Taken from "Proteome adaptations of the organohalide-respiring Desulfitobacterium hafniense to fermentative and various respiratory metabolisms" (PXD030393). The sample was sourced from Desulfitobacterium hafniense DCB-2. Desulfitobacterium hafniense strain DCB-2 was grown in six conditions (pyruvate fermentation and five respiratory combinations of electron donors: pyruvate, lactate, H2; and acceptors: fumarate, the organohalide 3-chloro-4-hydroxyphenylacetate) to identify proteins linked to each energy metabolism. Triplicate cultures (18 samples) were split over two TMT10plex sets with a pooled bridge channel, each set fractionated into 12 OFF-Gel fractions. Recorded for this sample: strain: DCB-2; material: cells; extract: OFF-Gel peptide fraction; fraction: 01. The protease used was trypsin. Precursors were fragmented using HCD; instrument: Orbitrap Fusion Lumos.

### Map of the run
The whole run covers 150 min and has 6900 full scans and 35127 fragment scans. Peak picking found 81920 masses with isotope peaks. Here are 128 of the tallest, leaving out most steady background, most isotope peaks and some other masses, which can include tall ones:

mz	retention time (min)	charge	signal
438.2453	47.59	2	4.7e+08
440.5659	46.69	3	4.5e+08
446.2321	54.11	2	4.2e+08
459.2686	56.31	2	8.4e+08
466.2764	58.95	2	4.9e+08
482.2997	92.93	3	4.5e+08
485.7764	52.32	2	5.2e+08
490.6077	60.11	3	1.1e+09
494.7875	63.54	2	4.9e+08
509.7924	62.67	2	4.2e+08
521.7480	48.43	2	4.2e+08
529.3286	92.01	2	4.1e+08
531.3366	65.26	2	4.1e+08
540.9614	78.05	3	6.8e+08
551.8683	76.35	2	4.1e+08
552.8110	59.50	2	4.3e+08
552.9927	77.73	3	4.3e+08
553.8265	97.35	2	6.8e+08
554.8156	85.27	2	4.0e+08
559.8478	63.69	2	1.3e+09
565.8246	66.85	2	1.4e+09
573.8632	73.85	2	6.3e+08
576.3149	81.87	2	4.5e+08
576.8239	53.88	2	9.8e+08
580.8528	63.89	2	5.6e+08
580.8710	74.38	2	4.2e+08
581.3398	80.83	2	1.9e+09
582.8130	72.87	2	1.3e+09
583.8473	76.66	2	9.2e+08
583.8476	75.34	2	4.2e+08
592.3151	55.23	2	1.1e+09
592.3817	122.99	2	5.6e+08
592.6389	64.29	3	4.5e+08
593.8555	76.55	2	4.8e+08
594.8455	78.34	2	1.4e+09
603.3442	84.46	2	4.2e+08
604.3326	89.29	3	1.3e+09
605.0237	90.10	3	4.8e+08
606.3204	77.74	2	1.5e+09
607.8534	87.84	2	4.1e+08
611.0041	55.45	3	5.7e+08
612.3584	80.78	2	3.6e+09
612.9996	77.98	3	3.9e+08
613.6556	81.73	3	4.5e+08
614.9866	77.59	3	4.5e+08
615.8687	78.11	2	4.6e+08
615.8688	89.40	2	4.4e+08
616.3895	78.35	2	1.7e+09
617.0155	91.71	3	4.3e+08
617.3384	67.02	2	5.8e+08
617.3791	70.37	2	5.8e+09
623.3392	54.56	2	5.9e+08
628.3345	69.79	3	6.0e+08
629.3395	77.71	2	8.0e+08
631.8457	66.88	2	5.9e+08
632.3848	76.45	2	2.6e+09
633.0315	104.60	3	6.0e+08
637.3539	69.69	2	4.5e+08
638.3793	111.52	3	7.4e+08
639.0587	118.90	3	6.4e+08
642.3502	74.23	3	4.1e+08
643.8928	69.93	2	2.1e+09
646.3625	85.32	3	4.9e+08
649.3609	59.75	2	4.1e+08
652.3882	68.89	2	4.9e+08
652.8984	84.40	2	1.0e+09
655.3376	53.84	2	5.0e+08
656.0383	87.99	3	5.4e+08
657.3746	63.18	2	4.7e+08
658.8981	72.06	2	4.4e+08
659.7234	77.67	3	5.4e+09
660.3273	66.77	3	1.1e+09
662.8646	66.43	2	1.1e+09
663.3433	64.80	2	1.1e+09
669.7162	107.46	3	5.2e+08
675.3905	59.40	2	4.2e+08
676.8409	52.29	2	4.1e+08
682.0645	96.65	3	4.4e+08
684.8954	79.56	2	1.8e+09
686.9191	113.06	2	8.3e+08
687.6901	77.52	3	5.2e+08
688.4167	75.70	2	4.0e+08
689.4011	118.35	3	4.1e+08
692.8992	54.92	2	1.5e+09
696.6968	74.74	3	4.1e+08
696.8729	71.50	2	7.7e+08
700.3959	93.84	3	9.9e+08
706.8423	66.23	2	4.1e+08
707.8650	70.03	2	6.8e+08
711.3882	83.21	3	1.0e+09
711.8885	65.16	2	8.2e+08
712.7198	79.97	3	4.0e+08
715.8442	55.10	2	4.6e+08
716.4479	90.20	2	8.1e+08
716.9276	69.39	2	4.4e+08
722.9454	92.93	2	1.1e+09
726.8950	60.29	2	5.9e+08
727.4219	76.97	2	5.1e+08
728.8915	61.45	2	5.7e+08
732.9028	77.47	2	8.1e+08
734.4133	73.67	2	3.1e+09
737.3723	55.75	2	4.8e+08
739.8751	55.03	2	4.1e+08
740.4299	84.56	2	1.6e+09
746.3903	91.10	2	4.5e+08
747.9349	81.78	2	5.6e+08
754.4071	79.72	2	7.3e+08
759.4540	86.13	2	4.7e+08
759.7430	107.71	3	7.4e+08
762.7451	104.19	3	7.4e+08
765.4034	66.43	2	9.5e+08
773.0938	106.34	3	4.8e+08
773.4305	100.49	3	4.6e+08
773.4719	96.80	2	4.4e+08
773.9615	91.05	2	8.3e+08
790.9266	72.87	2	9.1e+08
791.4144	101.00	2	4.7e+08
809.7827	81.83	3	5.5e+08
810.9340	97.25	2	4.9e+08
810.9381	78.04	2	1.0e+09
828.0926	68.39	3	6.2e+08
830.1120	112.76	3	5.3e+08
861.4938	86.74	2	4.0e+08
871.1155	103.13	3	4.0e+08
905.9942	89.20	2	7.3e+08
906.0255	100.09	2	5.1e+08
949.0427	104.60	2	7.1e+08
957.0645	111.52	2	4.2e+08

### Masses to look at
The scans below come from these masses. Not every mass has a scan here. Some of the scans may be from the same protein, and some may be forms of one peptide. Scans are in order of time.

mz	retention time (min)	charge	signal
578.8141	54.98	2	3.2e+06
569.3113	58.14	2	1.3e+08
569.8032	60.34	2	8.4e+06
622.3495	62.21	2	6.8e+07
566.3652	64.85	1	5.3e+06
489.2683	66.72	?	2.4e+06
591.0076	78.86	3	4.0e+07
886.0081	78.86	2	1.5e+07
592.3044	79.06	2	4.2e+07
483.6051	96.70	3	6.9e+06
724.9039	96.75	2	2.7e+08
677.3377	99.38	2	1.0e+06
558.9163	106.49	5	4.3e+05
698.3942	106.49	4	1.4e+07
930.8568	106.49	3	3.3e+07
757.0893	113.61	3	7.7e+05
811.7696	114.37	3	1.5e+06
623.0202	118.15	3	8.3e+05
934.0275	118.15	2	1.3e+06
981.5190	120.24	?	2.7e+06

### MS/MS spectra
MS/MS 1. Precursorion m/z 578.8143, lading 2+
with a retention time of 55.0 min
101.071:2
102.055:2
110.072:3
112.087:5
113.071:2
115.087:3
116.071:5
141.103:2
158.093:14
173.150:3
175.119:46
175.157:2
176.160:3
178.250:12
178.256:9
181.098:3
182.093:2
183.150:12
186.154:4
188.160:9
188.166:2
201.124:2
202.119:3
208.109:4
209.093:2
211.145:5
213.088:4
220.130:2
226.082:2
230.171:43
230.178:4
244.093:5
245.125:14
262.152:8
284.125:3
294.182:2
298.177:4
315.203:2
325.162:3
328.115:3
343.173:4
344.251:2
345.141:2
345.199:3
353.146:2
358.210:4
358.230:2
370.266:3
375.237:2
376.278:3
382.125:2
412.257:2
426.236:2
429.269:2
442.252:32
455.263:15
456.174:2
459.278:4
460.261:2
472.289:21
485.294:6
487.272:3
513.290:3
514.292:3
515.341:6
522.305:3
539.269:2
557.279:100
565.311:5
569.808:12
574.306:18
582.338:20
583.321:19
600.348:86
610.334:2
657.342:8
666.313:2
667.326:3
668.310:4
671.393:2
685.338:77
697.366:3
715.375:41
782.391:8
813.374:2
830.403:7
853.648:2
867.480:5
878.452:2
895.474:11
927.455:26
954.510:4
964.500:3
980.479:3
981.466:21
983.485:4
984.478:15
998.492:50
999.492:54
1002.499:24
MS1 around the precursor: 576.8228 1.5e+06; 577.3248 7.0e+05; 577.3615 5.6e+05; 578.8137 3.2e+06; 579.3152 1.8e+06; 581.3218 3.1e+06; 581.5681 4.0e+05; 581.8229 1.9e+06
Best match: (+229.16)-PDDQPLSR
Estimated probability: 99%
Could also be: -
Assignments: immonium Q = 101.071, immonium R-NH3 = 112.087, y1-NH3 = 158.093, y1 = 175.119, int PL-CO = 183.150, int LS = 201.124, int PL = 211.145, whole tag = 230.171, int DQ = 244.093, y2-NH3 = 245.125, y2 = 262.152, int PLS = 298.177, y3-NH3 = 358.210, y3 = 375.237, int QPLS = 426.236, b2 = 442.252, y4-NH3 = 455.263, int DDQP = 456.174, y4 = 472.289, b3-H2O = 539.269, b3 = 557.279, p-H2O^2+ = 569.808, y5-H2O = 582.338, y5-NH3 = 583.321, y5 = 600.348, a4 = 657.342, b4-H2O = 667.326, b4-NH3 = 668.310, b4 = 685.338, y6-H2O = 697.366, y6 = 715.375, b5 = 782.391, y7-NH3 = 813.374, y7 = 830.403, a6 = 867.480, b6-NH3 = 878.452, b6 = 895.474, b7-H2O = 964.500

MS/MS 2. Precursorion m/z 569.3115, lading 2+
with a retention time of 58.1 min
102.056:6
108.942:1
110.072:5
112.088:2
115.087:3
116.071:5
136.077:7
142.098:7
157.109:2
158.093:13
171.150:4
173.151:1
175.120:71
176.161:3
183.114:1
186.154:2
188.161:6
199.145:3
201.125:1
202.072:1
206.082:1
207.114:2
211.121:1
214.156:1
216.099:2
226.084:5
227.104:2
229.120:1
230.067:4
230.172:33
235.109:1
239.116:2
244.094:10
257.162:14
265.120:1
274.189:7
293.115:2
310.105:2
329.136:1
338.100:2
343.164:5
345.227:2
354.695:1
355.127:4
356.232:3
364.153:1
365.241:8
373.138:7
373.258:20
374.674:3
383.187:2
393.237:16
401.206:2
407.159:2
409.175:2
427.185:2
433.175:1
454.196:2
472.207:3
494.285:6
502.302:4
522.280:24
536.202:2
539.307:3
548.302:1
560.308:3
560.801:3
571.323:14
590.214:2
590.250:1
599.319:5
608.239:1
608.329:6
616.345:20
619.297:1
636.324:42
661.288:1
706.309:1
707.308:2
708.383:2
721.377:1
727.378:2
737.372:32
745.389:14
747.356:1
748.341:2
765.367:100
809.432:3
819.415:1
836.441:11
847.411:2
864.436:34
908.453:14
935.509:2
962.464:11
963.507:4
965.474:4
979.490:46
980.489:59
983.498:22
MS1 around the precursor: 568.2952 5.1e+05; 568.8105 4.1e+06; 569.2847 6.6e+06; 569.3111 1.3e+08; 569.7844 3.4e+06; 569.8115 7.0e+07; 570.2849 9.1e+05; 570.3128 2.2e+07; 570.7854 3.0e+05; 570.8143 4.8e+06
Best match: (+229.16)-YENEVVR
Estimated probability: 99%
Could also be: -
Assignments: immonium E = 102.056, immonium R-NH3 = 112.088, immonium Y = 136.077, y1-H2O = 157.109, y1-NH3 = 158.093, int VV-CO = 171.150, y1 = 175.120, int VV = 199.145, int EV-CO = 201.125, int EN-CO = 216.099, int EN-H2O = 226.084, int EV = 229.120, whole tag = 230.172, int EN = 244.094, y2-NH3 = 257.162, y2 = 274.189, int NEV = 343.164, int ENE-H2O = 355.127, y3-NH3 = 356.232, a1 = 365.241, int ENE = 373.138, y3 = 373.258, b1 = 393.237, int ENEV = 472.207, a2 = 494.285, y4 = 502.302, b2 = 522.280, p-H2O^2+ = 560.308, p-NH3^2+ = 560.801, y5-NH3 = 599.319, a3 = 608.329, y5 = 616.345, b3-NH3 = 619.297, b3 = 636.324, y6-H2O = 727.378, a4 = 737.372, y6 = 745.389, b4-H2O = 747.356, b4-NH3 = 748.341, b4 = 765.367, a5 = 836.441, b5-NH3 = 847.411, b5 = 864.436, a6 = 935.509, b6 = 963.507

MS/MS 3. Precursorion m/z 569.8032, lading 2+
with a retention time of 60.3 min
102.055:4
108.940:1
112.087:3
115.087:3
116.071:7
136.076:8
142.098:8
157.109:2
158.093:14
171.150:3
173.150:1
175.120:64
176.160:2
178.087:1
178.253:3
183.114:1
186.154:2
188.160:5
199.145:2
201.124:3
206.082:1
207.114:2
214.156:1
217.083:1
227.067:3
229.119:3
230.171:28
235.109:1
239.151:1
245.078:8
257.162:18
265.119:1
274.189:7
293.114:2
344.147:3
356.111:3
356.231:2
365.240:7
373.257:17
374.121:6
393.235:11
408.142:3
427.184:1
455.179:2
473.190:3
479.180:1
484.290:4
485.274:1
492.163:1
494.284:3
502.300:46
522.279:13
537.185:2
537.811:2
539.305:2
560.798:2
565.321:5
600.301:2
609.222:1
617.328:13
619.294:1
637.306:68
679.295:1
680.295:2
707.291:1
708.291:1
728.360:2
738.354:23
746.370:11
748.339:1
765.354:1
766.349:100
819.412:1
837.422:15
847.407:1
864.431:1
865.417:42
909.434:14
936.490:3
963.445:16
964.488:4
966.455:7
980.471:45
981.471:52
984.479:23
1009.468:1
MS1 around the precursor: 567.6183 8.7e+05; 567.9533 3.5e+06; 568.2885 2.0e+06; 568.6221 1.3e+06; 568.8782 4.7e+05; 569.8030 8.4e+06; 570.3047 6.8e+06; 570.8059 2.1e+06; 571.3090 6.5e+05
Compared with scan 2, this peptide measures about 0.98 Da heavier. Shared peaks include that scan's b1, b2, y1, y2, y3 and y4. Moved by the same mass: that scan's b3 to 637.306, b4 to 766.349, b5 to 865.417, b6 to 964.488, y5 to 617.328.
Best match: (+229.16)-YEN(+0.98)EVVR
Estimated probability: 99%
Could also be: -
Assignments: immonium E = 102.055, immonium R-NH3 = 112.087, immonium Y = 136.076, y1-H2O = 157.109, y1-NH3 = 158.093, int VV-CO = 171.150, y1 = 175.120, int VV = 199.145, int EV-CO = 201.124, int EN(+0.98)-CO = 217.083, int EN(+0.98)-H2O = 227.067, int EV = 229.119, whole tag = 230.171, int EN(+0.98) = 245.078, y2-NH3 = 257.162, y2 = 274.189, int N(+0.98)EV = 344.147, int EN(+0.98)E-H2O = 356.111, y3-NH3 = 356.231, a1 = 365.240, y3 = 373.257, int EN(+0.98)E = 374.121, b1 = 393.235, int EN(+0.98)EV = 473.190, y4-H2O = 484.290, y4-NH3 = 485.274, a2 = 494.284, y4 = 502.300, b2 = 522.279, p-H2O^2+ = 560.798, y5-NH3 = 600.301, y5 = 617.328, b3-H2O = 619.294, b3 = 637.306, y6-H2O = 728.360, a4 = 738.354, y6 = 746.370, b4-H2O = 748.339, b4 = 766.349, a5 = 837.422, b5-H2O = 847.407, b5 = 865.417, a6 = 936.490, b6 = 964.488

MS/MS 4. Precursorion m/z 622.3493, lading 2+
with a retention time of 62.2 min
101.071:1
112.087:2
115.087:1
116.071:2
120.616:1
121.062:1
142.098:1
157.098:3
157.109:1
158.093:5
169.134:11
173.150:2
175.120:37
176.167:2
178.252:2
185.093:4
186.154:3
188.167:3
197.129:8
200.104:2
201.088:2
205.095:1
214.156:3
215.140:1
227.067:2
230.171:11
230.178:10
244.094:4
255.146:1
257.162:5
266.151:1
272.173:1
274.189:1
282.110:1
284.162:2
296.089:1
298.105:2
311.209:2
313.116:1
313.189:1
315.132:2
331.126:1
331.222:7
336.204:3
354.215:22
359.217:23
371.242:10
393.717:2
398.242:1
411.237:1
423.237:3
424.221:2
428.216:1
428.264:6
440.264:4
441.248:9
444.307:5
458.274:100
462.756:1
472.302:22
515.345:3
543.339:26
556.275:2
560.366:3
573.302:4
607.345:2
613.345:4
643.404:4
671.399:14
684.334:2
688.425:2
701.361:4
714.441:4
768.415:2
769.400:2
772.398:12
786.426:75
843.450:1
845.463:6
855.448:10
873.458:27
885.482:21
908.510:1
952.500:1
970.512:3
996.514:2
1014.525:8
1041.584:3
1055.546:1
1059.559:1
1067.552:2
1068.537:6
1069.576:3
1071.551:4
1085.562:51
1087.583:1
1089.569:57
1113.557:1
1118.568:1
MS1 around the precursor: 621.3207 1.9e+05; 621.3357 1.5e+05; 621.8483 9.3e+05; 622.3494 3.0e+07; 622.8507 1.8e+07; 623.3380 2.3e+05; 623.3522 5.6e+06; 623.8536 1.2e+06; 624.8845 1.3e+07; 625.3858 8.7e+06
Best match: (+229.16)-ELAQDSPVR
Estimated probability: 99%
Could also be: -
Assignments: immonium Q = 101.071, immonium R-NH3 = 112.087, int SP-CO = 157.098, y1-H2O = 157.109, y1-NH3 = 158.093, int PV-CO = 169.134, y1 = 175.120, int SP = 185.093, int PV = 197.129, int AQ = 200.104, whole tag = 230.171, int QD = 244.094, y2-NH3 = 257.162, int SPV-H2O = 266.151, y2 = 274.189, int SPV = 284.162, int QDS-H2O = 313.116, int LAQ = 313.189, int AQD = 315.132, int QDS = 331.126, a1 = 331.222, y3-NH3 = 354.215, b1 = 359.217, y3 = 371.242, int LAQD = 428.216, y4-H2O = 440.264, y4-NH3 = 441.248, a2 = 444.307, y4 = 458.274, b2 = 472.302, a3 = 515.345, b3 = 543.339, y5-NH3 = 556.275, y5 = 573.302, p-H2O^2+ = 613.345, a4 = 643.404, b4 = 671.399, y6-NH3 = 684.334, y6 = 701.361, b5-H2O = 768.415, b5-NH3 = 769.400, y7 = 772.398, b5 = 786.426, a6 = 845.463, b6-H2O = 855.448, b6 = 873.458, y8 = 885.482, b7-H2O = 952.500, b7 = 970.512, a8 = 1041.584, b8 = 1069.576

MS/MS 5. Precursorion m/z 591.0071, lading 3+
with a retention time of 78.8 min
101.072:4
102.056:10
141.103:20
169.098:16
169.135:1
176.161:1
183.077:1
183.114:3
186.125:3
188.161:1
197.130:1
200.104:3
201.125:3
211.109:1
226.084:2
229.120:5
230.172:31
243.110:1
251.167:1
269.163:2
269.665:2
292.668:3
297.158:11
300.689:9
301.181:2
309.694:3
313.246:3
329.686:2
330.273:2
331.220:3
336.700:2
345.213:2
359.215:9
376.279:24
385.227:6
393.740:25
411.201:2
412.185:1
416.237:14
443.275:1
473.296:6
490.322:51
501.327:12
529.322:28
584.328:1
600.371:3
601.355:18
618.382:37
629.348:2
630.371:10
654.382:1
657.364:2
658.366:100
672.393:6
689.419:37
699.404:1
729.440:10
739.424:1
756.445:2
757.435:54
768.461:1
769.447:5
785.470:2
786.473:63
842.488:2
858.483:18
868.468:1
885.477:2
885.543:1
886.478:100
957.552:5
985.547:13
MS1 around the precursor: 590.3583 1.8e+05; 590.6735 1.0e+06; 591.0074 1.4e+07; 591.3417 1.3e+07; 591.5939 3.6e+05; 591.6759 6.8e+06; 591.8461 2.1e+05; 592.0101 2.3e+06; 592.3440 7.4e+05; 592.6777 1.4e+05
Best match: (+229.16)-EGIEVEVPAQNK(+229.16)
Estimated probability: 99%
Could also be: -
Assignments: immonium Q = 101.072, immonium E = 102.056, int PA-CO = 141.103, int PA = 169.098, int VP-CO = 169.135, int VP = 197.130, int AQ = 200.104, int EV-CO = 201.125, int EV-H2O = 211.109, int EV = 229.120, whole tag = 230.172, int QN = 243.110, int PAQ = 297.158, y3-NH3^2+ = 301.181, y3^2+ = 309.694, a1 = 331.220, y4-NH3^2+ = 336.700, y4^2+ = 345.213, b1 = 359.215, y1 = 376.279, y5-NH3^2+ = 385.227, y5^2+ = 393.740, int PAQN = 411.201, b2 = 416.237, y6^2+ = 443.275, y2-NH3 = 473.296, y2 = 490.322, a3 = 501.327, b3 = 529.322, y3-H2O = 600.371, y3-NH3 = 601.355, y3 = 618.382, a4 = 630.371, b4 = 658.366, y4-NH3 = 672.393, y4 = 689.419, a5 = 729.440, b5-H2O = 739.424, b5 = 757.435, y5-NH3 = 769.447, y5 = 786.473, a6 = 858.483, b6-H2O = 868.468, y6 = 885.543, b6 = 886.478, a7 = 957.552, b7 = 985.547

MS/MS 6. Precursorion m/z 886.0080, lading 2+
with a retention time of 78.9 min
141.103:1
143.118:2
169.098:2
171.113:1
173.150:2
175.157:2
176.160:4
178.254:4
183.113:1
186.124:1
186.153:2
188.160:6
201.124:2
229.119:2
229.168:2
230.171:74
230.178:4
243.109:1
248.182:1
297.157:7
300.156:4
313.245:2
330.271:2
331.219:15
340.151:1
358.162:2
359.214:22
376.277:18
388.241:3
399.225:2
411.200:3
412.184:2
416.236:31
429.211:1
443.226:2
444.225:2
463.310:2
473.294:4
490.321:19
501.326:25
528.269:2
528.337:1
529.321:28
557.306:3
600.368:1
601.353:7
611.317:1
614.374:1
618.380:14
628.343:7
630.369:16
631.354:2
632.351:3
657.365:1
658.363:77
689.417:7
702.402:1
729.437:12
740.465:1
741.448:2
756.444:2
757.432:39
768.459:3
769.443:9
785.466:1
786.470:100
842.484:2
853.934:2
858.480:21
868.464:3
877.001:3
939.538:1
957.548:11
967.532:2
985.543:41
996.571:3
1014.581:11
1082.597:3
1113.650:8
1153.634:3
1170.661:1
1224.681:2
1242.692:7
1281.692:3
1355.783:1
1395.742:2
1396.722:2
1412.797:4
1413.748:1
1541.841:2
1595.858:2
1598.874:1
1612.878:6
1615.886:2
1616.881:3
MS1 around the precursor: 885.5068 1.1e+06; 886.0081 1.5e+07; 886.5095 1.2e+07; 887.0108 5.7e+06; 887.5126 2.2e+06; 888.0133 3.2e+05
The same neutral mass as scan 5, at another charge and at about the same time. Shared peaks include that scan's b4, b5, b7, y1, y2, y3, y4 and y5.
Best match: (+229.16)-EGIEVEVPAQNK(+229.16)
Estimated probability: 99%
Could also be: -
Assignments: int PA-CO = 141.103, int GI-CO = 143.118, int PA = 169.098, int GI = 171.113, int EV-CO = 201.124, int EV = 229.119, whole tag = 230.171, int QN = 243.109, int PAQ = 297.157, int GIE = 300.156, a1 = 331.219, int EVE-H2O = 340.151, int EVE = 358.162, b1 = 359.214, y1 = 376.277, a2 = 388.241, int GIEV = 399.225, int PAQN = 411.200, b2 = 416.236, y2-NH3 = 473.294, y2 = 490.321, a3 = 501.326, b3 = 529.321, y3-H2O = 600.368, y3-NH3 = 601.353, y3 = 618.380, a4 = 630.369, b4 = 658.363, y4 = 689.417, a5 = 729.437, b5 = 757.432, y5-NH3 = 769.443, y5 = 786.470, b6-H2O = 868.464, p-H2O^2+ = 877.001, a7 = 957.548, b7-H2O = 967.532, b7 = 985.543, y7-H2O = 996.571, y7 = 1014.581, b8 = 1082.597, y8 = 1113.650, b9 = 1153.634, y9-H2O = 1224.681, y9 = 1242.692, b10 = 1281.692, y10 = 1355.783, b11 = 1395.742, y11 = 1412.797

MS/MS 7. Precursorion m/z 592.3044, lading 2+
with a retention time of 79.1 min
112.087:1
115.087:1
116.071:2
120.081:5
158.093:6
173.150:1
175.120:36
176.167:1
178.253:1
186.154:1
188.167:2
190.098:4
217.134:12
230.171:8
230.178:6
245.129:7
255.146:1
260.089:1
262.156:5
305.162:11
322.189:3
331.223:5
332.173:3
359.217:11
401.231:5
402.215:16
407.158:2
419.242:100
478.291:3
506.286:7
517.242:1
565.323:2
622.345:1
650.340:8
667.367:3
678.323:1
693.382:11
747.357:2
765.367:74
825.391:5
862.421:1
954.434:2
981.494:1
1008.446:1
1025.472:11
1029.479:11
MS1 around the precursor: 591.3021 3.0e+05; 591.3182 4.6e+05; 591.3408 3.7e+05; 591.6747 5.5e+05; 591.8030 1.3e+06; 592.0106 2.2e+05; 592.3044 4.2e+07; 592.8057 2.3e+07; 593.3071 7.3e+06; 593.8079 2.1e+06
Best match: (+229.16)-EFSGDPFR
Estimated probability: 99%
Could also be: -
Assignments: immonium R-NH3 = 112.087, immonium F = 120.081, y1-NH3 = 158.093, y1 = 175.120, int PF-CO = 217.134, whole tag = 230.171, int PF = 245.129, int SGD = 260.089, y2-NH3 = 305.162, y2 = 322.189, a1 = 331.223, b1 = 359.217, y3-H2O = 401.231, y3-NH3 = 402.215, int FSGD = 407.158, y3 = 419.242, a2 = 478.291, b2 = 506.286, y4-NH3 = 517.242, a3 = 565.323, a4 = 622.345, b4 = 650.340, y6 = 678.323, b5-H2O = 747.357, b5 = 765.367, y7 = 825.391, b6 = 862.421

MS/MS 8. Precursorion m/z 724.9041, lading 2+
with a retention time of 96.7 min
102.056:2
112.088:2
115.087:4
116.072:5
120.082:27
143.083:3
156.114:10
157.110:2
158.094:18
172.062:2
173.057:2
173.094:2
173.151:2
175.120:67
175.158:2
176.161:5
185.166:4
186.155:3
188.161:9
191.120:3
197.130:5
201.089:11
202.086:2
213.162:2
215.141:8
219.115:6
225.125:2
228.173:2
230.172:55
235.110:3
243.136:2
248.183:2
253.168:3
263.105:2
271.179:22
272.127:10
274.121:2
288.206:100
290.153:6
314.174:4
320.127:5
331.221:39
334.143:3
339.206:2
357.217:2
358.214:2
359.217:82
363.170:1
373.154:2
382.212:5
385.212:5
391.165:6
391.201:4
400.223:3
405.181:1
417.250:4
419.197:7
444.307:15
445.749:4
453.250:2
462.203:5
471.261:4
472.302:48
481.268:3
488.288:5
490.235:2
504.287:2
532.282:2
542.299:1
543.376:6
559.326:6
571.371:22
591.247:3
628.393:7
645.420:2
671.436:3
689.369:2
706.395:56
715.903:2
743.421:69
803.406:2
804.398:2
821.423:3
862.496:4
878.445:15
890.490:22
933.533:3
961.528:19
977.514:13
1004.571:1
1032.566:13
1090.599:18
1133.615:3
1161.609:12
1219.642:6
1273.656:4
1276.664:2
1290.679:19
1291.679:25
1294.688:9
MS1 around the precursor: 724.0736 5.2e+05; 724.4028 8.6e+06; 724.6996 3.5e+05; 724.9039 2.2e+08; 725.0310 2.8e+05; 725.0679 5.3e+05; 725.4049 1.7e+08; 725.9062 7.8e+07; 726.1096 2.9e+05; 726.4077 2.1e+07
Best match: (+229.16)-ELVGDFAAEIR
Estimated probability: 99%
Could also be: -
Assignments: immonium E = 102.056, immonium R-NH3 = 112.088, int AA-CO = 115.087, immonium F = 120.082, int AA = 143.083, y1-H2O = 157.110, y1-NH3 = 158.094, int GD = 173.057, int AE-CO = 173.094, y1 = 175.120, int LV-CO = 185.166, int FA-CO = 191.120, int AE = 201.089, int LV = 213.162, int EI-CO = 215.141, int FA = 219.115, int EI-H2O = 225.125, whole tag = 230.172, int DF-CO = 235.110, int EI = 243.136, int DF = 263.105, y2-NH3 = 271.179, int VGD = 272.127, y2 = 288.206, int FAA = 290.153, int AEI = 314.174, int GDF = 320.127, a1 = 331.221, int DFA = 334.143, b1 = 359.217, int LVGD = 385.212, int GDFA = 391.165, y3-NH3 = 400.223, int DFAA = 405.181, y3 = 417.250, int VGDF = 419.197, a2 = 444.307, y4-NH3 = 471.261, b2 = 472.302, y4 = 488.288, y5-NH3 = 542.299, a3 = 543.376, y5 = 559.326, b3 = 571.371, b4 = 628.393, y6-NH3 = 689.369, y6 = 706.395, p-H2O^2+ = 715.903, b5 = 743.421, y7-H2O = 803.406, y7-NH3 = 804.398, y7 = 821.423, a6 = 862.496, y8 = 878.445, b6 = 890.490, a7 = 933.533, b7 = 961.528, y9 = 977.514, a8 = 1004.571, b8 = 1032.566, y10 = 1090.599, a9 = 1133.615, b9 = 1161.609

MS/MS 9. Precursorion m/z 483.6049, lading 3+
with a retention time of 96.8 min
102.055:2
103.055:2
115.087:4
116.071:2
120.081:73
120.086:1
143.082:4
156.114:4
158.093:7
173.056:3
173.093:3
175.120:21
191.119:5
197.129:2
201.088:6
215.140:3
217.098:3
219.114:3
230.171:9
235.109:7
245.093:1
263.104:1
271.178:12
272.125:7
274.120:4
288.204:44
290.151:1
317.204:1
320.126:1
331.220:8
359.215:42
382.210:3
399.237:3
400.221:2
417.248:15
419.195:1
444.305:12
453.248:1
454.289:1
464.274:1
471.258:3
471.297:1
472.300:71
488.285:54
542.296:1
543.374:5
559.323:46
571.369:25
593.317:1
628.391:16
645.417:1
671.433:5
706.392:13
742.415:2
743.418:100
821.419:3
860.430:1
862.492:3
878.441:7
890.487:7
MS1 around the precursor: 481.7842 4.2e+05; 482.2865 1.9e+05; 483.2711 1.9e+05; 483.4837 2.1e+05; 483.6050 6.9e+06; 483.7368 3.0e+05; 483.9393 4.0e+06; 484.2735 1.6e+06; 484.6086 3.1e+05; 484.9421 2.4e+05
Same neutral mass as scan 8, at another charge and at about the same time. Shared peaks include scan 8's y1, y2, y3, y4, y5, y6, y7 and y8.
Best match: (+229.16)-ELVGDFAAEIR
Estimated probability: 99%
Could also be: -
Assignments: immonium E = 102.055, int AA-CO = 115.087, immonium F = 120.081, int AA = 143.082, y1-NH3 = 158.093, int GD = 173.056, int AE-CO = 173.093, y1 = 175.120, int FA-CO = 191.119, int AE = 201.088, int FA = 219.114, whole tag = 230.171, int DF-CO = 235.109, int DF = 263.104, y2-NH3 = 271.178, int VGD = 272.125, y2 = 288.204, int FAA = 290.151, int GDF = 320.126, a1 = 331.220, b1 = 359.215, y3-H2O = 399.237, y3-NH3 = 400.221, y3 = 417.248, int VGDF = 419.195, a2 = 444.305, b2-H2O = 454.289, y4-NH3 = 471.258, b2 = 472.300, y4 = 488.285, y5-NH3 = 542.296, a3 = 543.374, y5 = 559.323, b3 = 571.369, b4 = 628.391, y6 = 706.392, b5 = 743.418, y7 = 821.419, y8-H2O = 860.430, a6 = 862.492, y8 = 878.441, b6 = 890.487

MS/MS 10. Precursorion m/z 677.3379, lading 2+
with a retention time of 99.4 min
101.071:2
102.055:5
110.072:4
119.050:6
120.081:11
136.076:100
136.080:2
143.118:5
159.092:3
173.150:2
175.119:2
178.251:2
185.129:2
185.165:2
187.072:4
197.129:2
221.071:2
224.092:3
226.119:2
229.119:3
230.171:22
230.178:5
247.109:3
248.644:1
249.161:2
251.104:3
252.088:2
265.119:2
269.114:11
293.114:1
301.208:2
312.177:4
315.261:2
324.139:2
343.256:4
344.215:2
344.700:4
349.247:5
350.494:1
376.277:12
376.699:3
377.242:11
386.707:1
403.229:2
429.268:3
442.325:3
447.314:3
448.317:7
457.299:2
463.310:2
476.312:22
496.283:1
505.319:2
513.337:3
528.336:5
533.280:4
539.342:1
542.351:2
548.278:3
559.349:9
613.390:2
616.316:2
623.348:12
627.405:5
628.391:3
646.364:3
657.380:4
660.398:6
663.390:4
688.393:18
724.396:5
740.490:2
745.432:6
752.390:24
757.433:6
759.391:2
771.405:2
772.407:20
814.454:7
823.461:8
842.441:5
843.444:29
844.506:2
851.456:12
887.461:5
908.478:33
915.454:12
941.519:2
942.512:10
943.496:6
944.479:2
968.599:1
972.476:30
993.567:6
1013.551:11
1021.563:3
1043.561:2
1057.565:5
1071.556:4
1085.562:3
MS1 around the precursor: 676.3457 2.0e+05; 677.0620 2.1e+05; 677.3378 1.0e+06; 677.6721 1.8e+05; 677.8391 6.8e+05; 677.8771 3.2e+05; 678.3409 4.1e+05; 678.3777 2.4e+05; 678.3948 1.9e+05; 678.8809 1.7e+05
Best match: (+229.16)-FVM(+15.99)EYGIYS
Estimated probability: 99%
Could also be: -
Assignments: immonium E = 102.055, immonium F = 120.081, immonium Y = 136.076, whole tag = 230.171, y2-H2O = 251.104, y2 = 269.114, a1 = 349.247, b1 = 377.242, a2 = 448.317, b2 = 476.312, b3-CH4SO = 559.349, b3 = 623.348, b4-CH4SO = 688.393, a4 = 724.396, b4 = 752.390, b5-CH4SO = 851.456, a5 = 887.461, b6-CH4SO = 908.478, b5 = 915.454, a6 = 944.479, b6 = 972.476, b7-CH4SO = 1021.563, a7 = 1057.565, b7 = 1085.562

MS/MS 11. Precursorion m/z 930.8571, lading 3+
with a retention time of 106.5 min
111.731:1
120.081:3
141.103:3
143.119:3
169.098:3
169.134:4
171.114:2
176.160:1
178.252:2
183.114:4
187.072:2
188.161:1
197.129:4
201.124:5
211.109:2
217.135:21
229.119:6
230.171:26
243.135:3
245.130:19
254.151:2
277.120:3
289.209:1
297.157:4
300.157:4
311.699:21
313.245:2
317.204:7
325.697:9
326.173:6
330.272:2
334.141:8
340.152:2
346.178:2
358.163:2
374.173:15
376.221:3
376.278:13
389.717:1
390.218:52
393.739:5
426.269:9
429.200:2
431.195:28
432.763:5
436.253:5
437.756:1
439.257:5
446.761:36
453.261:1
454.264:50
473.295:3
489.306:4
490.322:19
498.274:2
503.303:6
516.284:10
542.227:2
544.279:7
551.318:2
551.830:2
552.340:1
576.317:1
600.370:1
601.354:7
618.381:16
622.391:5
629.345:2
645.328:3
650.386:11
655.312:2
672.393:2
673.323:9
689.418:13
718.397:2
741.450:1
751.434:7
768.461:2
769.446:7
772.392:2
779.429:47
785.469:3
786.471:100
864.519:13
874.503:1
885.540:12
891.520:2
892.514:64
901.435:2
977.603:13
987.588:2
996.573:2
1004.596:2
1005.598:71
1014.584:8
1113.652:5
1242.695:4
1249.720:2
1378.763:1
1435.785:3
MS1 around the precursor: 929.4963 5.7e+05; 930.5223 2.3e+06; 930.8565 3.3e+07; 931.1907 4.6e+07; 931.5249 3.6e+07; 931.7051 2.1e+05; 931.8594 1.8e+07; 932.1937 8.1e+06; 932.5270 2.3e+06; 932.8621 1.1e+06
Relative to scan 6, the neutral mass is about 1019.55 Da heavier. Shared peaks include that scan's y1, y2, y3, y4, y5, y7, y8 and y9. Moved by the same mass: that scan's b1 to 1378.763 (b10 here), b2 to 1435.785 (b11 here).
Best match: (+229.16)-SHPVELIPFEGIEVEVPAQNK(+229.16)
Estimated probability: 99%
Could also be: -
Assignments: immonium F = 120.081, int PA-CO = 141.103, int GI-CO = 143.119, int PA = 169.098, int PV-CO = 169.134, int GI = 171.114, int EG = 187.072, int PV = 197.129, int VE-CO = 201.124, int VE-H2O = 211.109, int PF-CO = 217.135, int VE = 229.119, whole tag = 230.171, int EL = 243.135, int PF = 245.130, int FE = 277.120, a1 = 289.209, int PAQ = 297.157, int EGI = 300.157, b1 = 317.204, b4^2+ = 325.697, int PVE = 326.173, int FEG = 334.141, int EVE-H2O = 340.152, int EVE = 358.163, int PFE = 374.173, y1 = 376.278, b5^2+ = 390.218, y5^2+ = 393.739, a2 = 426.269, int EGIE = 429.200, int PFEG = 431.195, b2-H2O = 436.253, b6-H2O^2+ = 437.756, int PVEL = 439.257, b6^2+ = 446.761, b2 = 454.264, y2-NH3 = 473.295, y2 = 490.322, b7^2+ = 503.303, int PFEGI = 544.279, b3 = 551.318, b8^2+ = 551.830, int PVELI = 552.340, y3-H2O = 600.370, y3-NH3 = 601.354, y3 = 618.381, a4 = 622.391, b4 = 650.386, y4-NH3 = 672.393, int PFEGIE = 673.323, y4 = 689.418, b11^2+ = 718.397, a5 = 751.434, y5-NH3 = 769.446, b5 = 779.429, y5 = 786.471, a6 = 864.519, b6-H2O = 874.503, y6 = 885.540, b6 = 892.514, a7 = 977.603, b7-H2O = 987.588, y7-H2O = 996.573, b7 = 1005.598, y7 = 1014.584, y8 = 1113.652, y9 = 1242.695, b9 = 1249.720, b10 = 1378.763, b11 = 1435.785

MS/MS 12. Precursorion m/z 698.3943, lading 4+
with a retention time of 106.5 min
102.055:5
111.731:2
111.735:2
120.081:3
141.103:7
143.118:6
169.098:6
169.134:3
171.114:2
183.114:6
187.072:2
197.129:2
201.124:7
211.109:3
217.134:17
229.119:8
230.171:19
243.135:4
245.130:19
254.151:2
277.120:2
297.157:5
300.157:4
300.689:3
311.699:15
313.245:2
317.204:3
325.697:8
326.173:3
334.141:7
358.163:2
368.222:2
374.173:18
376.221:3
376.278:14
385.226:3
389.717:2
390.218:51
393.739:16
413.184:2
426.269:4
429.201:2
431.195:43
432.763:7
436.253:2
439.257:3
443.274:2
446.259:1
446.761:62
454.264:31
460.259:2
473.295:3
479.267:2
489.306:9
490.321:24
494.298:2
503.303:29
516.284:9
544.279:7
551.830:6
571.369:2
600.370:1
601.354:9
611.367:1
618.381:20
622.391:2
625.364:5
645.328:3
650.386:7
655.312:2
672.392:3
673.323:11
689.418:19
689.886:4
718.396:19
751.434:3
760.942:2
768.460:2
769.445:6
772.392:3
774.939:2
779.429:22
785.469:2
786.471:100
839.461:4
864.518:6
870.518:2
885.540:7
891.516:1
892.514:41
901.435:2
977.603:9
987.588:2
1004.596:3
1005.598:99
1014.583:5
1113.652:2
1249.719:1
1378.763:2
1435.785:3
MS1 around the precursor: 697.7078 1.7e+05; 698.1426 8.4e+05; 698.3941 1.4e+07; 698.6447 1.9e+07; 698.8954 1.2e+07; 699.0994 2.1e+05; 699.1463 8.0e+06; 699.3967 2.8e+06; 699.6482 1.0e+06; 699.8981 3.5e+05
Same neutral mass as scan 11, in a different charge state and at about the same time. The peaks in common include scan 11's y2, y3, y4, y5, y5^2+, y6, y7 and y8.
Best match: (+229.16)-SHPVELIPFEGIEVEVPAQNK(+229.16)
Estimated probability: 99%
Could also be: -
Assignments: immonium E = 102.055, immonium F = 120.081, int PA-CO = 141.103, int GI-CO = 143.118, int PA = 169.098, int PV-CO = 169.134, int GI = 171.114, int EG = 187.072, int PV = 197.129, int VE-CO = 201.124, int VE-H2O = 211.109, int PF-CO = 217.134, int VE = 229.119, whole tag = 230.171, int EL = 243.135, int PF = 245.130, int FE = 277.120, int PAQ = 297.157, int EGI = 300.157, b1 = 317.204, b4^2+ = 325.697, int PVE = 326.173, int FEG = 334.141, int EVE = 358.163, int PFE = 374.173, y1 = 376.278, y5-NH3^2+ = 385.226, b5^2+ = 390.218, y5^2+ = 393.739, a2 = 426.269, int EGIE = 429.201, int PFEG = 431.195, b2-H2O = 436.253, int PVEL = 439.257, y6^2+ = 443.274, b6^2+ = 446.761, b2 = 454.264, y2-NH3 = 473.295, y2 = 490.321, b7-H2O^2+ = 494.298, b7^2+ = 503.303, int PFEGI = 544.279, b8^2+ = 551.830, y3-H2O = 600.370, y3-NH3 = 601.354, y3 = 618.381, a4 = 622.391, b9^2+ = 625.364, b4 = 650.386, y4-NH3 = 672.392, int PFEGIE = 673.323, y4 = 689.418, b10^2+ = 689.886, b11^2+ = 718.396, a5 = 751.434, y5-NH3 = 769.445, b12^2+ = 774.939, b5 = 779.429, y5 = 786.471, b13^2+ = 839.461, a6 = 864.518, y6 = 885.540, b6 = 892.514, a7 = 977.603, b7-H2O = 987.588, b7 = 1005.598, y7 = 1014.583, y8 = 1113.652, b9 = 1249.719, b10 = 1378.763, b11 = 1435.785

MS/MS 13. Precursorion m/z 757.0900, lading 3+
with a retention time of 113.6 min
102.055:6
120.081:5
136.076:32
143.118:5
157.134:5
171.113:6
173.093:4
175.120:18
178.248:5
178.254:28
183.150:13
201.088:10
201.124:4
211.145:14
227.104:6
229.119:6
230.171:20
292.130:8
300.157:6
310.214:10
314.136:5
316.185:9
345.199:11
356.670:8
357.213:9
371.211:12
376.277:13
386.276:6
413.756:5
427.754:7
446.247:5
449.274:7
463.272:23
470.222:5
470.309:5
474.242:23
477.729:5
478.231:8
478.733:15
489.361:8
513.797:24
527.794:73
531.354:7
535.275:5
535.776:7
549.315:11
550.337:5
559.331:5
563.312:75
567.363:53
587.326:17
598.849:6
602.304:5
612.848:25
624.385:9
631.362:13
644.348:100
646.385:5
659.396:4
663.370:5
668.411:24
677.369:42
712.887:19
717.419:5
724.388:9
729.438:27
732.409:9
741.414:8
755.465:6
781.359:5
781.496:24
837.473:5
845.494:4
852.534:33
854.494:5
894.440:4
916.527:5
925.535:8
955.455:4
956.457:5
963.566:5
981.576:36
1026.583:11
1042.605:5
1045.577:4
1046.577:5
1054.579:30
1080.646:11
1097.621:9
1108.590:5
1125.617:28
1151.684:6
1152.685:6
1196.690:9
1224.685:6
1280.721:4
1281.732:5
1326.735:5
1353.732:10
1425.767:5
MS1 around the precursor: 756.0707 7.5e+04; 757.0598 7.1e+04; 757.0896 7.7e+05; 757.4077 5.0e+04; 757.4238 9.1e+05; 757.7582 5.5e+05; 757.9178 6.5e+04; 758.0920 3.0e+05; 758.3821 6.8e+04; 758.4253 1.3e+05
Best match: (+229.16)-RPEELAEAVEALTPLVM(+15.99)R
Estimated probability: 99%
Could also be: -
Assignments: immonium E = 102.055, y1 = 175.120, whole tag = 230.171, int EAV = 300.157, int PLV = 310.214, y5^2+ = 316.185, b4^2+ = 371.211, b1 = 386.276, b5^2+ = 427.754, b6^2+ = 463.272, y4-CH4SO = 470.309, b7^2+ = 527.794, b8^2+ = 563.312, y5-CH4SO = 567.363, b9^2+ = 612.848, y5 = 631.362, y6-CH4SO = 668.411, b10^2+ = 677.369, b11^2+ = 712.887, b4-NH3 = 724.388, y6 = 732.409, b4 = 741.414, y7-CH4SO = 781.496, b5-NH3 = 837.473, y7 = 845.494, y8-CH4SO = 852.534, b5 = 854.494, y8 = 916.527, b6 = 925.535, y9-CH4SO = 981.576, a7 = 1026.583, y9 = 1045.577, y9 13C = 1046.577, b7 = 1054.579, y10-CH4SO = 1080.646, a8 = 1097.621, b8-NH3 = 1108.590, b8 = 1125.617, y11-CH4SO = 1151.684, y11-CH4SO 13C = 1152.685, a9 = 1196.690, b9 = 1224.685, y12-CH4SO = 1280.721, y12-CH4SO 13C = 1281.732, b10 = 1353.732

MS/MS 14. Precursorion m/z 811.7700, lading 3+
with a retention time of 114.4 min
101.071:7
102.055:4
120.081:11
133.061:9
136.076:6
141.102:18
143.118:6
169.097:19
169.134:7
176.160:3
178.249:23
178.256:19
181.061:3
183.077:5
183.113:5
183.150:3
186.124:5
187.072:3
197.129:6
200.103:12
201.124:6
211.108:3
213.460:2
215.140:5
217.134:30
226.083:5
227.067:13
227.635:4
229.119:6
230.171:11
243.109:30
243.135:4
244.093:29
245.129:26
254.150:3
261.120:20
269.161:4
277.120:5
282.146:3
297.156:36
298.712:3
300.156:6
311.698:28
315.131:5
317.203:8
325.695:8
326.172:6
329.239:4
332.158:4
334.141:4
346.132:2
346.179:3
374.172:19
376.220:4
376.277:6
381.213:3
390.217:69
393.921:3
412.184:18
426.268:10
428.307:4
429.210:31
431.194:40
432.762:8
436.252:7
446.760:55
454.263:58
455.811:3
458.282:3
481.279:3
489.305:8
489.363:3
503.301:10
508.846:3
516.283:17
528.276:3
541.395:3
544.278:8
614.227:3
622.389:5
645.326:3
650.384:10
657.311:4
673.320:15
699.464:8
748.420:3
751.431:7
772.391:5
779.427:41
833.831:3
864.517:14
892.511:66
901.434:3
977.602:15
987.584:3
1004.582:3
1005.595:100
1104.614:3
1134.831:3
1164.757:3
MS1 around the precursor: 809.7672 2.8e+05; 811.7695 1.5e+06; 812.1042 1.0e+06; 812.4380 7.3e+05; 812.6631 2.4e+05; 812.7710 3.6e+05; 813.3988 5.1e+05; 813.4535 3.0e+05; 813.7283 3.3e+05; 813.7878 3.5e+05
Compared with scan 12, the neutral mass is about 357.26 Da lighter. Shared peaks include scan 12's b4, b4^2+, b5, b5^2+, b6, b6^2+, b7 and b7^2+. Moved by the same mass: scan 12's y2 to 133.061 (y1 here), y3 to 261.120 (y2 here), y4 to 332.158 (y3 here), y5 to 429.210 (y4 here), y6 to 528.276 (y5 here).
Best match: (+229.16)-SHPVELIPFEGIEVEVPAQN
Estimated probability: 99%
Could also be: -
Assignments: immonium Q = 101.071, immonium E = 102.055, immonium F = 120.081, y1 = 133.061, int PA-CO = 141.102, int PA = 169.097, int PV-CO = 169.134, int EG = 187.072, int PV = 197.129, int AQ = 200.103, int VE-CO = 201.124, int VE-H2O = 211.108, int EL-CO = 215.140, int PF-CO = 217.134, b2^2+ = 227.635, int VE = 229.119, whole tag = 230.171, y2-H2O = 243.109, int EL = 243.135, y2-NH3 = 244.093, int PF = 245.129, y2 = 261.120, int FE = 277.120, int EGI-H2O = 282.146, int PAQ = 297.156, int EGI = 300.156, y3-NH3 = 315.131, b1 = 317.203, b4^2+ = 325.695, int PVE = 326.172, y3 = 332.158, int FEG = 334.141, int PFE = 374.172, b5-H2O^2+ = 381.213, b5^2+ = 390.217, y4-NH3 = 412.184, a2 = 426.268, y4 = 429.210, int PFEG = 431.194, b2-H2O = 436.252, b6^2+ = 446.760, b2 = 454.263, b7^2+ = 503.301, y5 = 528.276, int PFEGI = 544.278, a4 = 622.389, b4 = 650.384, int PFEGIE = 673.320, a5 = 751.431, b5 = 779.427, a6 = 864.517, b6 = 892.511, a7 = 977.602, b7-H2O = 987.584, b7 = 1005.595

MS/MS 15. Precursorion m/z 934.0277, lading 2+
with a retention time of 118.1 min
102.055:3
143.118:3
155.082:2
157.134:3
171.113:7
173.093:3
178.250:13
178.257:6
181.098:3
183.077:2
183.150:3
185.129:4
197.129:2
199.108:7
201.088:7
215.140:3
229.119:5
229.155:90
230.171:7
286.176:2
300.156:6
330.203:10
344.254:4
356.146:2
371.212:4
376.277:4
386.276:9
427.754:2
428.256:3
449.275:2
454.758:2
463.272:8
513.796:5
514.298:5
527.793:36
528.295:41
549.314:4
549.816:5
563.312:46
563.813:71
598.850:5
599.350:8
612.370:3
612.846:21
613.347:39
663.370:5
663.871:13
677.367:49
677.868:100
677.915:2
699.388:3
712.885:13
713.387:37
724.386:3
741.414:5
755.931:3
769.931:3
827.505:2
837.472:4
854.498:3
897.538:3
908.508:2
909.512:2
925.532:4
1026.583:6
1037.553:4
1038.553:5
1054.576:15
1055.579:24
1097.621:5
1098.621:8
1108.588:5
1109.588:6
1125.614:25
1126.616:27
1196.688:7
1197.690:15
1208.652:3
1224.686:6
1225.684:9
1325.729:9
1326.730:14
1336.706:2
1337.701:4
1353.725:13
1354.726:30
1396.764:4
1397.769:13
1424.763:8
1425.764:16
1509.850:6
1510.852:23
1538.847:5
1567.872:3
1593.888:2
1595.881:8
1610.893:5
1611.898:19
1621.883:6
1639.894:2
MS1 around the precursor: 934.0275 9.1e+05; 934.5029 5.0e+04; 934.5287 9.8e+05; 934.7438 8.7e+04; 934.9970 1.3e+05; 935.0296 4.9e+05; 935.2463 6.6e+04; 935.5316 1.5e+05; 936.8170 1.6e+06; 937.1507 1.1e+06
Compared with scan 13, this peptide measures about 402.21 Da lighter. Recurring here: scan 13's b7^2+, b8, b8^2+, b9, b9^2+, b10, b10^2+ and b11^2+. Moved by the same mass: scan 13's y5 to 229.155 (y2 here), y6 to 330.203 (y3 here).
Best match: (+229.16)-RPEELAEAVEALTPL
Estimated probability: 99%
Could also be: -
Assignments: immonium E = 102.055, y2 = 229.155, whole tag = 230.171, int ALT = 286.176, int EAV = 300.156, y3 = 330.203, int PEE = 356.146, b1 = 386.276, b7^2+ = 527.793, b7^2+ 13C = 528.295, b8^2+ = 563.312, b3 = 612.370, b9^2+ = 612.846, b10^2+ = 677.367, b11^2+ = 712.885, b4-NH3 = 724.386, b4 = 741.414, b5-NH3 = 837.472, b5 = 854.498, a6 = 897.538, b6-NH3 = 908.508, b6-NH3 13C = 909.512, b6 = 925.532, a7 = 1026.583, b7-NH3 = 1037.553, b7-NH3 13C = 1038.553, b7 = 1054.576, a8 = 1097.621, b8-NH3 = 1108.588, b8-NH3 13C = 1109.588, b8 = 1125.614, b8 13C = 1126.616, a9 = 1196.688, b9 = 1224.686, b9 13C = 1225.684, a10 = 1325.729, a10 13C = 1326.730, b10-NH3 = 1336.706, b10 = 1353.725, a11 = 1396.764, b11 = 1424.763, b13-NH3 = 1621.883

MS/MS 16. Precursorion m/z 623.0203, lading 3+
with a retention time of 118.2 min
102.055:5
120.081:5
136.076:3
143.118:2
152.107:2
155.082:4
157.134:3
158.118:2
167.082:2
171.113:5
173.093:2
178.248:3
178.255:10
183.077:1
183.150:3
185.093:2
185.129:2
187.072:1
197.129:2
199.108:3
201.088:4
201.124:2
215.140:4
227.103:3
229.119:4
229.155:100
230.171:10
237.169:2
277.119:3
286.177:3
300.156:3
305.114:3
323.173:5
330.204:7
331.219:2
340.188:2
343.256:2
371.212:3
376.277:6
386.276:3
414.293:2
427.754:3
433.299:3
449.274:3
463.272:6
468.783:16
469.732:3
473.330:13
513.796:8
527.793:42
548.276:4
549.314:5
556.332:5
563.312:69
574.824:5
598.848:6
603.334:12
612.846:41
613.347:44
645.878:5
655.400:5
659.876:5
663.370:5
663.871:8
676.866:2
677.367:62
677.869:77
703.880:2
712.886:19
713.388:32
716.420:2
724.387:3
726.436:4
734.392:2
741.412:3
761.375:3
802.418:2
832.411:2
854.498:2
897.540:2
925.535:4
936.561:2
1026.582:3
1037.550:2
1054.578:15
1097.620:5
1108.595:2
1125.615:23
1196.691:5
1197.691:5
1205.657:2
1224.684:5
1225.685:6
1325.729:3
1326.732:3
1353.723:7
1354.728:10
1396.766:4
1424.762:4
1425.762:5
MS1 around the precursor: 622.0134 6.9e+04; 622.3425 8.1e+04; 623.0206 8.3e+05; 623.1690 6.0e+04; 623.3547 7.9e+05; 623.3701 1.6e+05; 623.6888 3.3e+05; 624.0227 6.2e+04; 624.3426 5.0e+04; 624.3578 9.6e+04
The same neutral mass as scan 15, at another charge and at about the same time. Recurring here: scan 15's b9, b9^2+, b10, b10^2+, b11, b11^2+, y2 and y3.
Best match: (+229.16)-RPEELAEAVEALTPL
Estimated probability: 99%
Could also be: -
Assignments: immonium E = 102.055, int AV-CO = 143.118, int LA-CO = 157.134, int AV = 171.113, int AE-CO = 173.093, int AE-H2O = 183.077, int LA = 185.129, int LT-H2O = 197.129, int TP = 199.108, int AE = 201.088, int VE-CO = 201.124, int LT = 215.140, int PE = 227.103, int VE = 229.119, y2 = 229.155, whole tag = 230.171, int ALT = 286.177, int EAV = 300.156, y3 = 330.204, b4^2+ = 371.212, b1 = 386.276, b5^2+ = 427.754, b6^2+ = 463.272, b7^2+ = 527.793, b8^2+ = 563.312, b9^2+ = 612.846, b9^2+ 13C = 613.347, b10^2+ = 677.367, b10^2+ 13C = 677.869, b11-H2O^2+ = 703.880, b11^2+ = 712.886, b11^2+ 13C = 713.388, b4-NH3 = 724.387, b4 = 741.412, b5 = 854.498, a6 = 897.540, b6 = 925.535, a7 = 1026.582, b7-NH3 = 1037.550, b7 = 1054.578, a8 = 1097.620, b8-NH3 = 1108.595, b8 = 1125.615, a9 = 1196.691, a9 13C = 1197.691, b9 = 1224.684, b9 13C = 1225.685, a10 = 1325.729, a10 13C = 1326.732, b10 = 1353.723, b10 13C = 1354.728, a11 = 1396.766, b11 = 1424.762, b11 13C = 1425.762

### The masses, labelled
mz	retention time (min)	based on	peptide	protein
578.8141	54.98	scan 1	(+229.16)-PDDQPLSR	rplF
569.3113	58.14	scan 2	(+229.16)-YENEVVR	rplF
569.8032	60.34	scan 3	(+229.16)-YEN(+0.98)EVVR	rplF
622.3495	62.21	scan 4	(+229.16)-ELAQDSPVR	Uroporphyrinogen decarboxylase (URO-D) domain-containing protein (B8FVZ9)
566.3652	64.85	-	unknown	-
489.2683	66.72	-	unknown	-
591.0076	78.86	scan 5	(+229.16)-EGIEVEVPAQNK(+229.16)	rplF
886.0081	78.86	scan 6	(+229.16)-EGIEVEVPAQNK(+229.16)	rplF
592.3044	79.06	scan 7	(+229.16)-EFSGDPFR	Uroporphyrinogen decarboxylase (URO-D) domain-containing protein (B8FVZ9)
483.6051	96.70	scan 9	(+229.16)-ELVGDFAAEIR	rplF
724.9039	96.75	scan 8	(+229.16)-ELVGDFAAEIR	rplF
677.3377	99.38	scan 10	(+229.16)-FVM(+15.99)EYGIYS	Uroporphyrinogen decarboxylase (URO-D) domain-containing protein (B8FVZ9)
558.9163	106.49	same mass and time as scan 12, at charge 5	(+229.16)-SHPVELIPFEGIEVEVPAQNK(+229.16)	rplF
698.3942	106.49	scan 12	(+229.16)-SHPVELIPFEGIEVEVPAQNK(+229.16)	rplF
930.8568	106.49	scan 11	(+229.16)-SHPVELIPFEGIEVEVPAQNK(+229.16)	rplF
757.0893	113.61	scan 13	(+229.16)-RPEELAEAVEALTPLVM(+15.99)R	Uroporphyrinogen decarboxylase (URO-D) domain-containing protein (B8FVZ9)
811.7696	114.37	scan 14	(+229.16)-SHPVELIPFEGIEVEVPAQN	rplF
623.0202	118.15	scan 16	(+229.16)-RPEELAEAVEALTPL	Uroporphyrinogen decarboxylase (URO-D) domain-containing protein (B8FVZ9)
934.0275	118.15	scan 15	(+229.16)-RPEELAEAVEALTPL	Uroporphyrinogen decarboxylase (URO-D) domain-containing protein (B8FVZ9)
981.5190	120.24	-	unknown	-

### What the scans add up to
- Scans 1, 2, 3, 5, 6, 8, 9, 11, 12 and 14: 6 peptides of Large ribosomal subunit protein uL6 (rplF, B8G1Y1). These scans cover residues 55-62, 110-130, 139-149 and 164-170 of its 184 residues.
- Scans 4, 7, 10, 13, 15 and 16: 5 peptides of Uroporphyrinogen decarboxylase (URO-D) domain-containing protein (Dhaf_0721, B8FVZ9). These scans cover residues 116-123, 136-144, 207-224 and 383-391 of its 391 residues.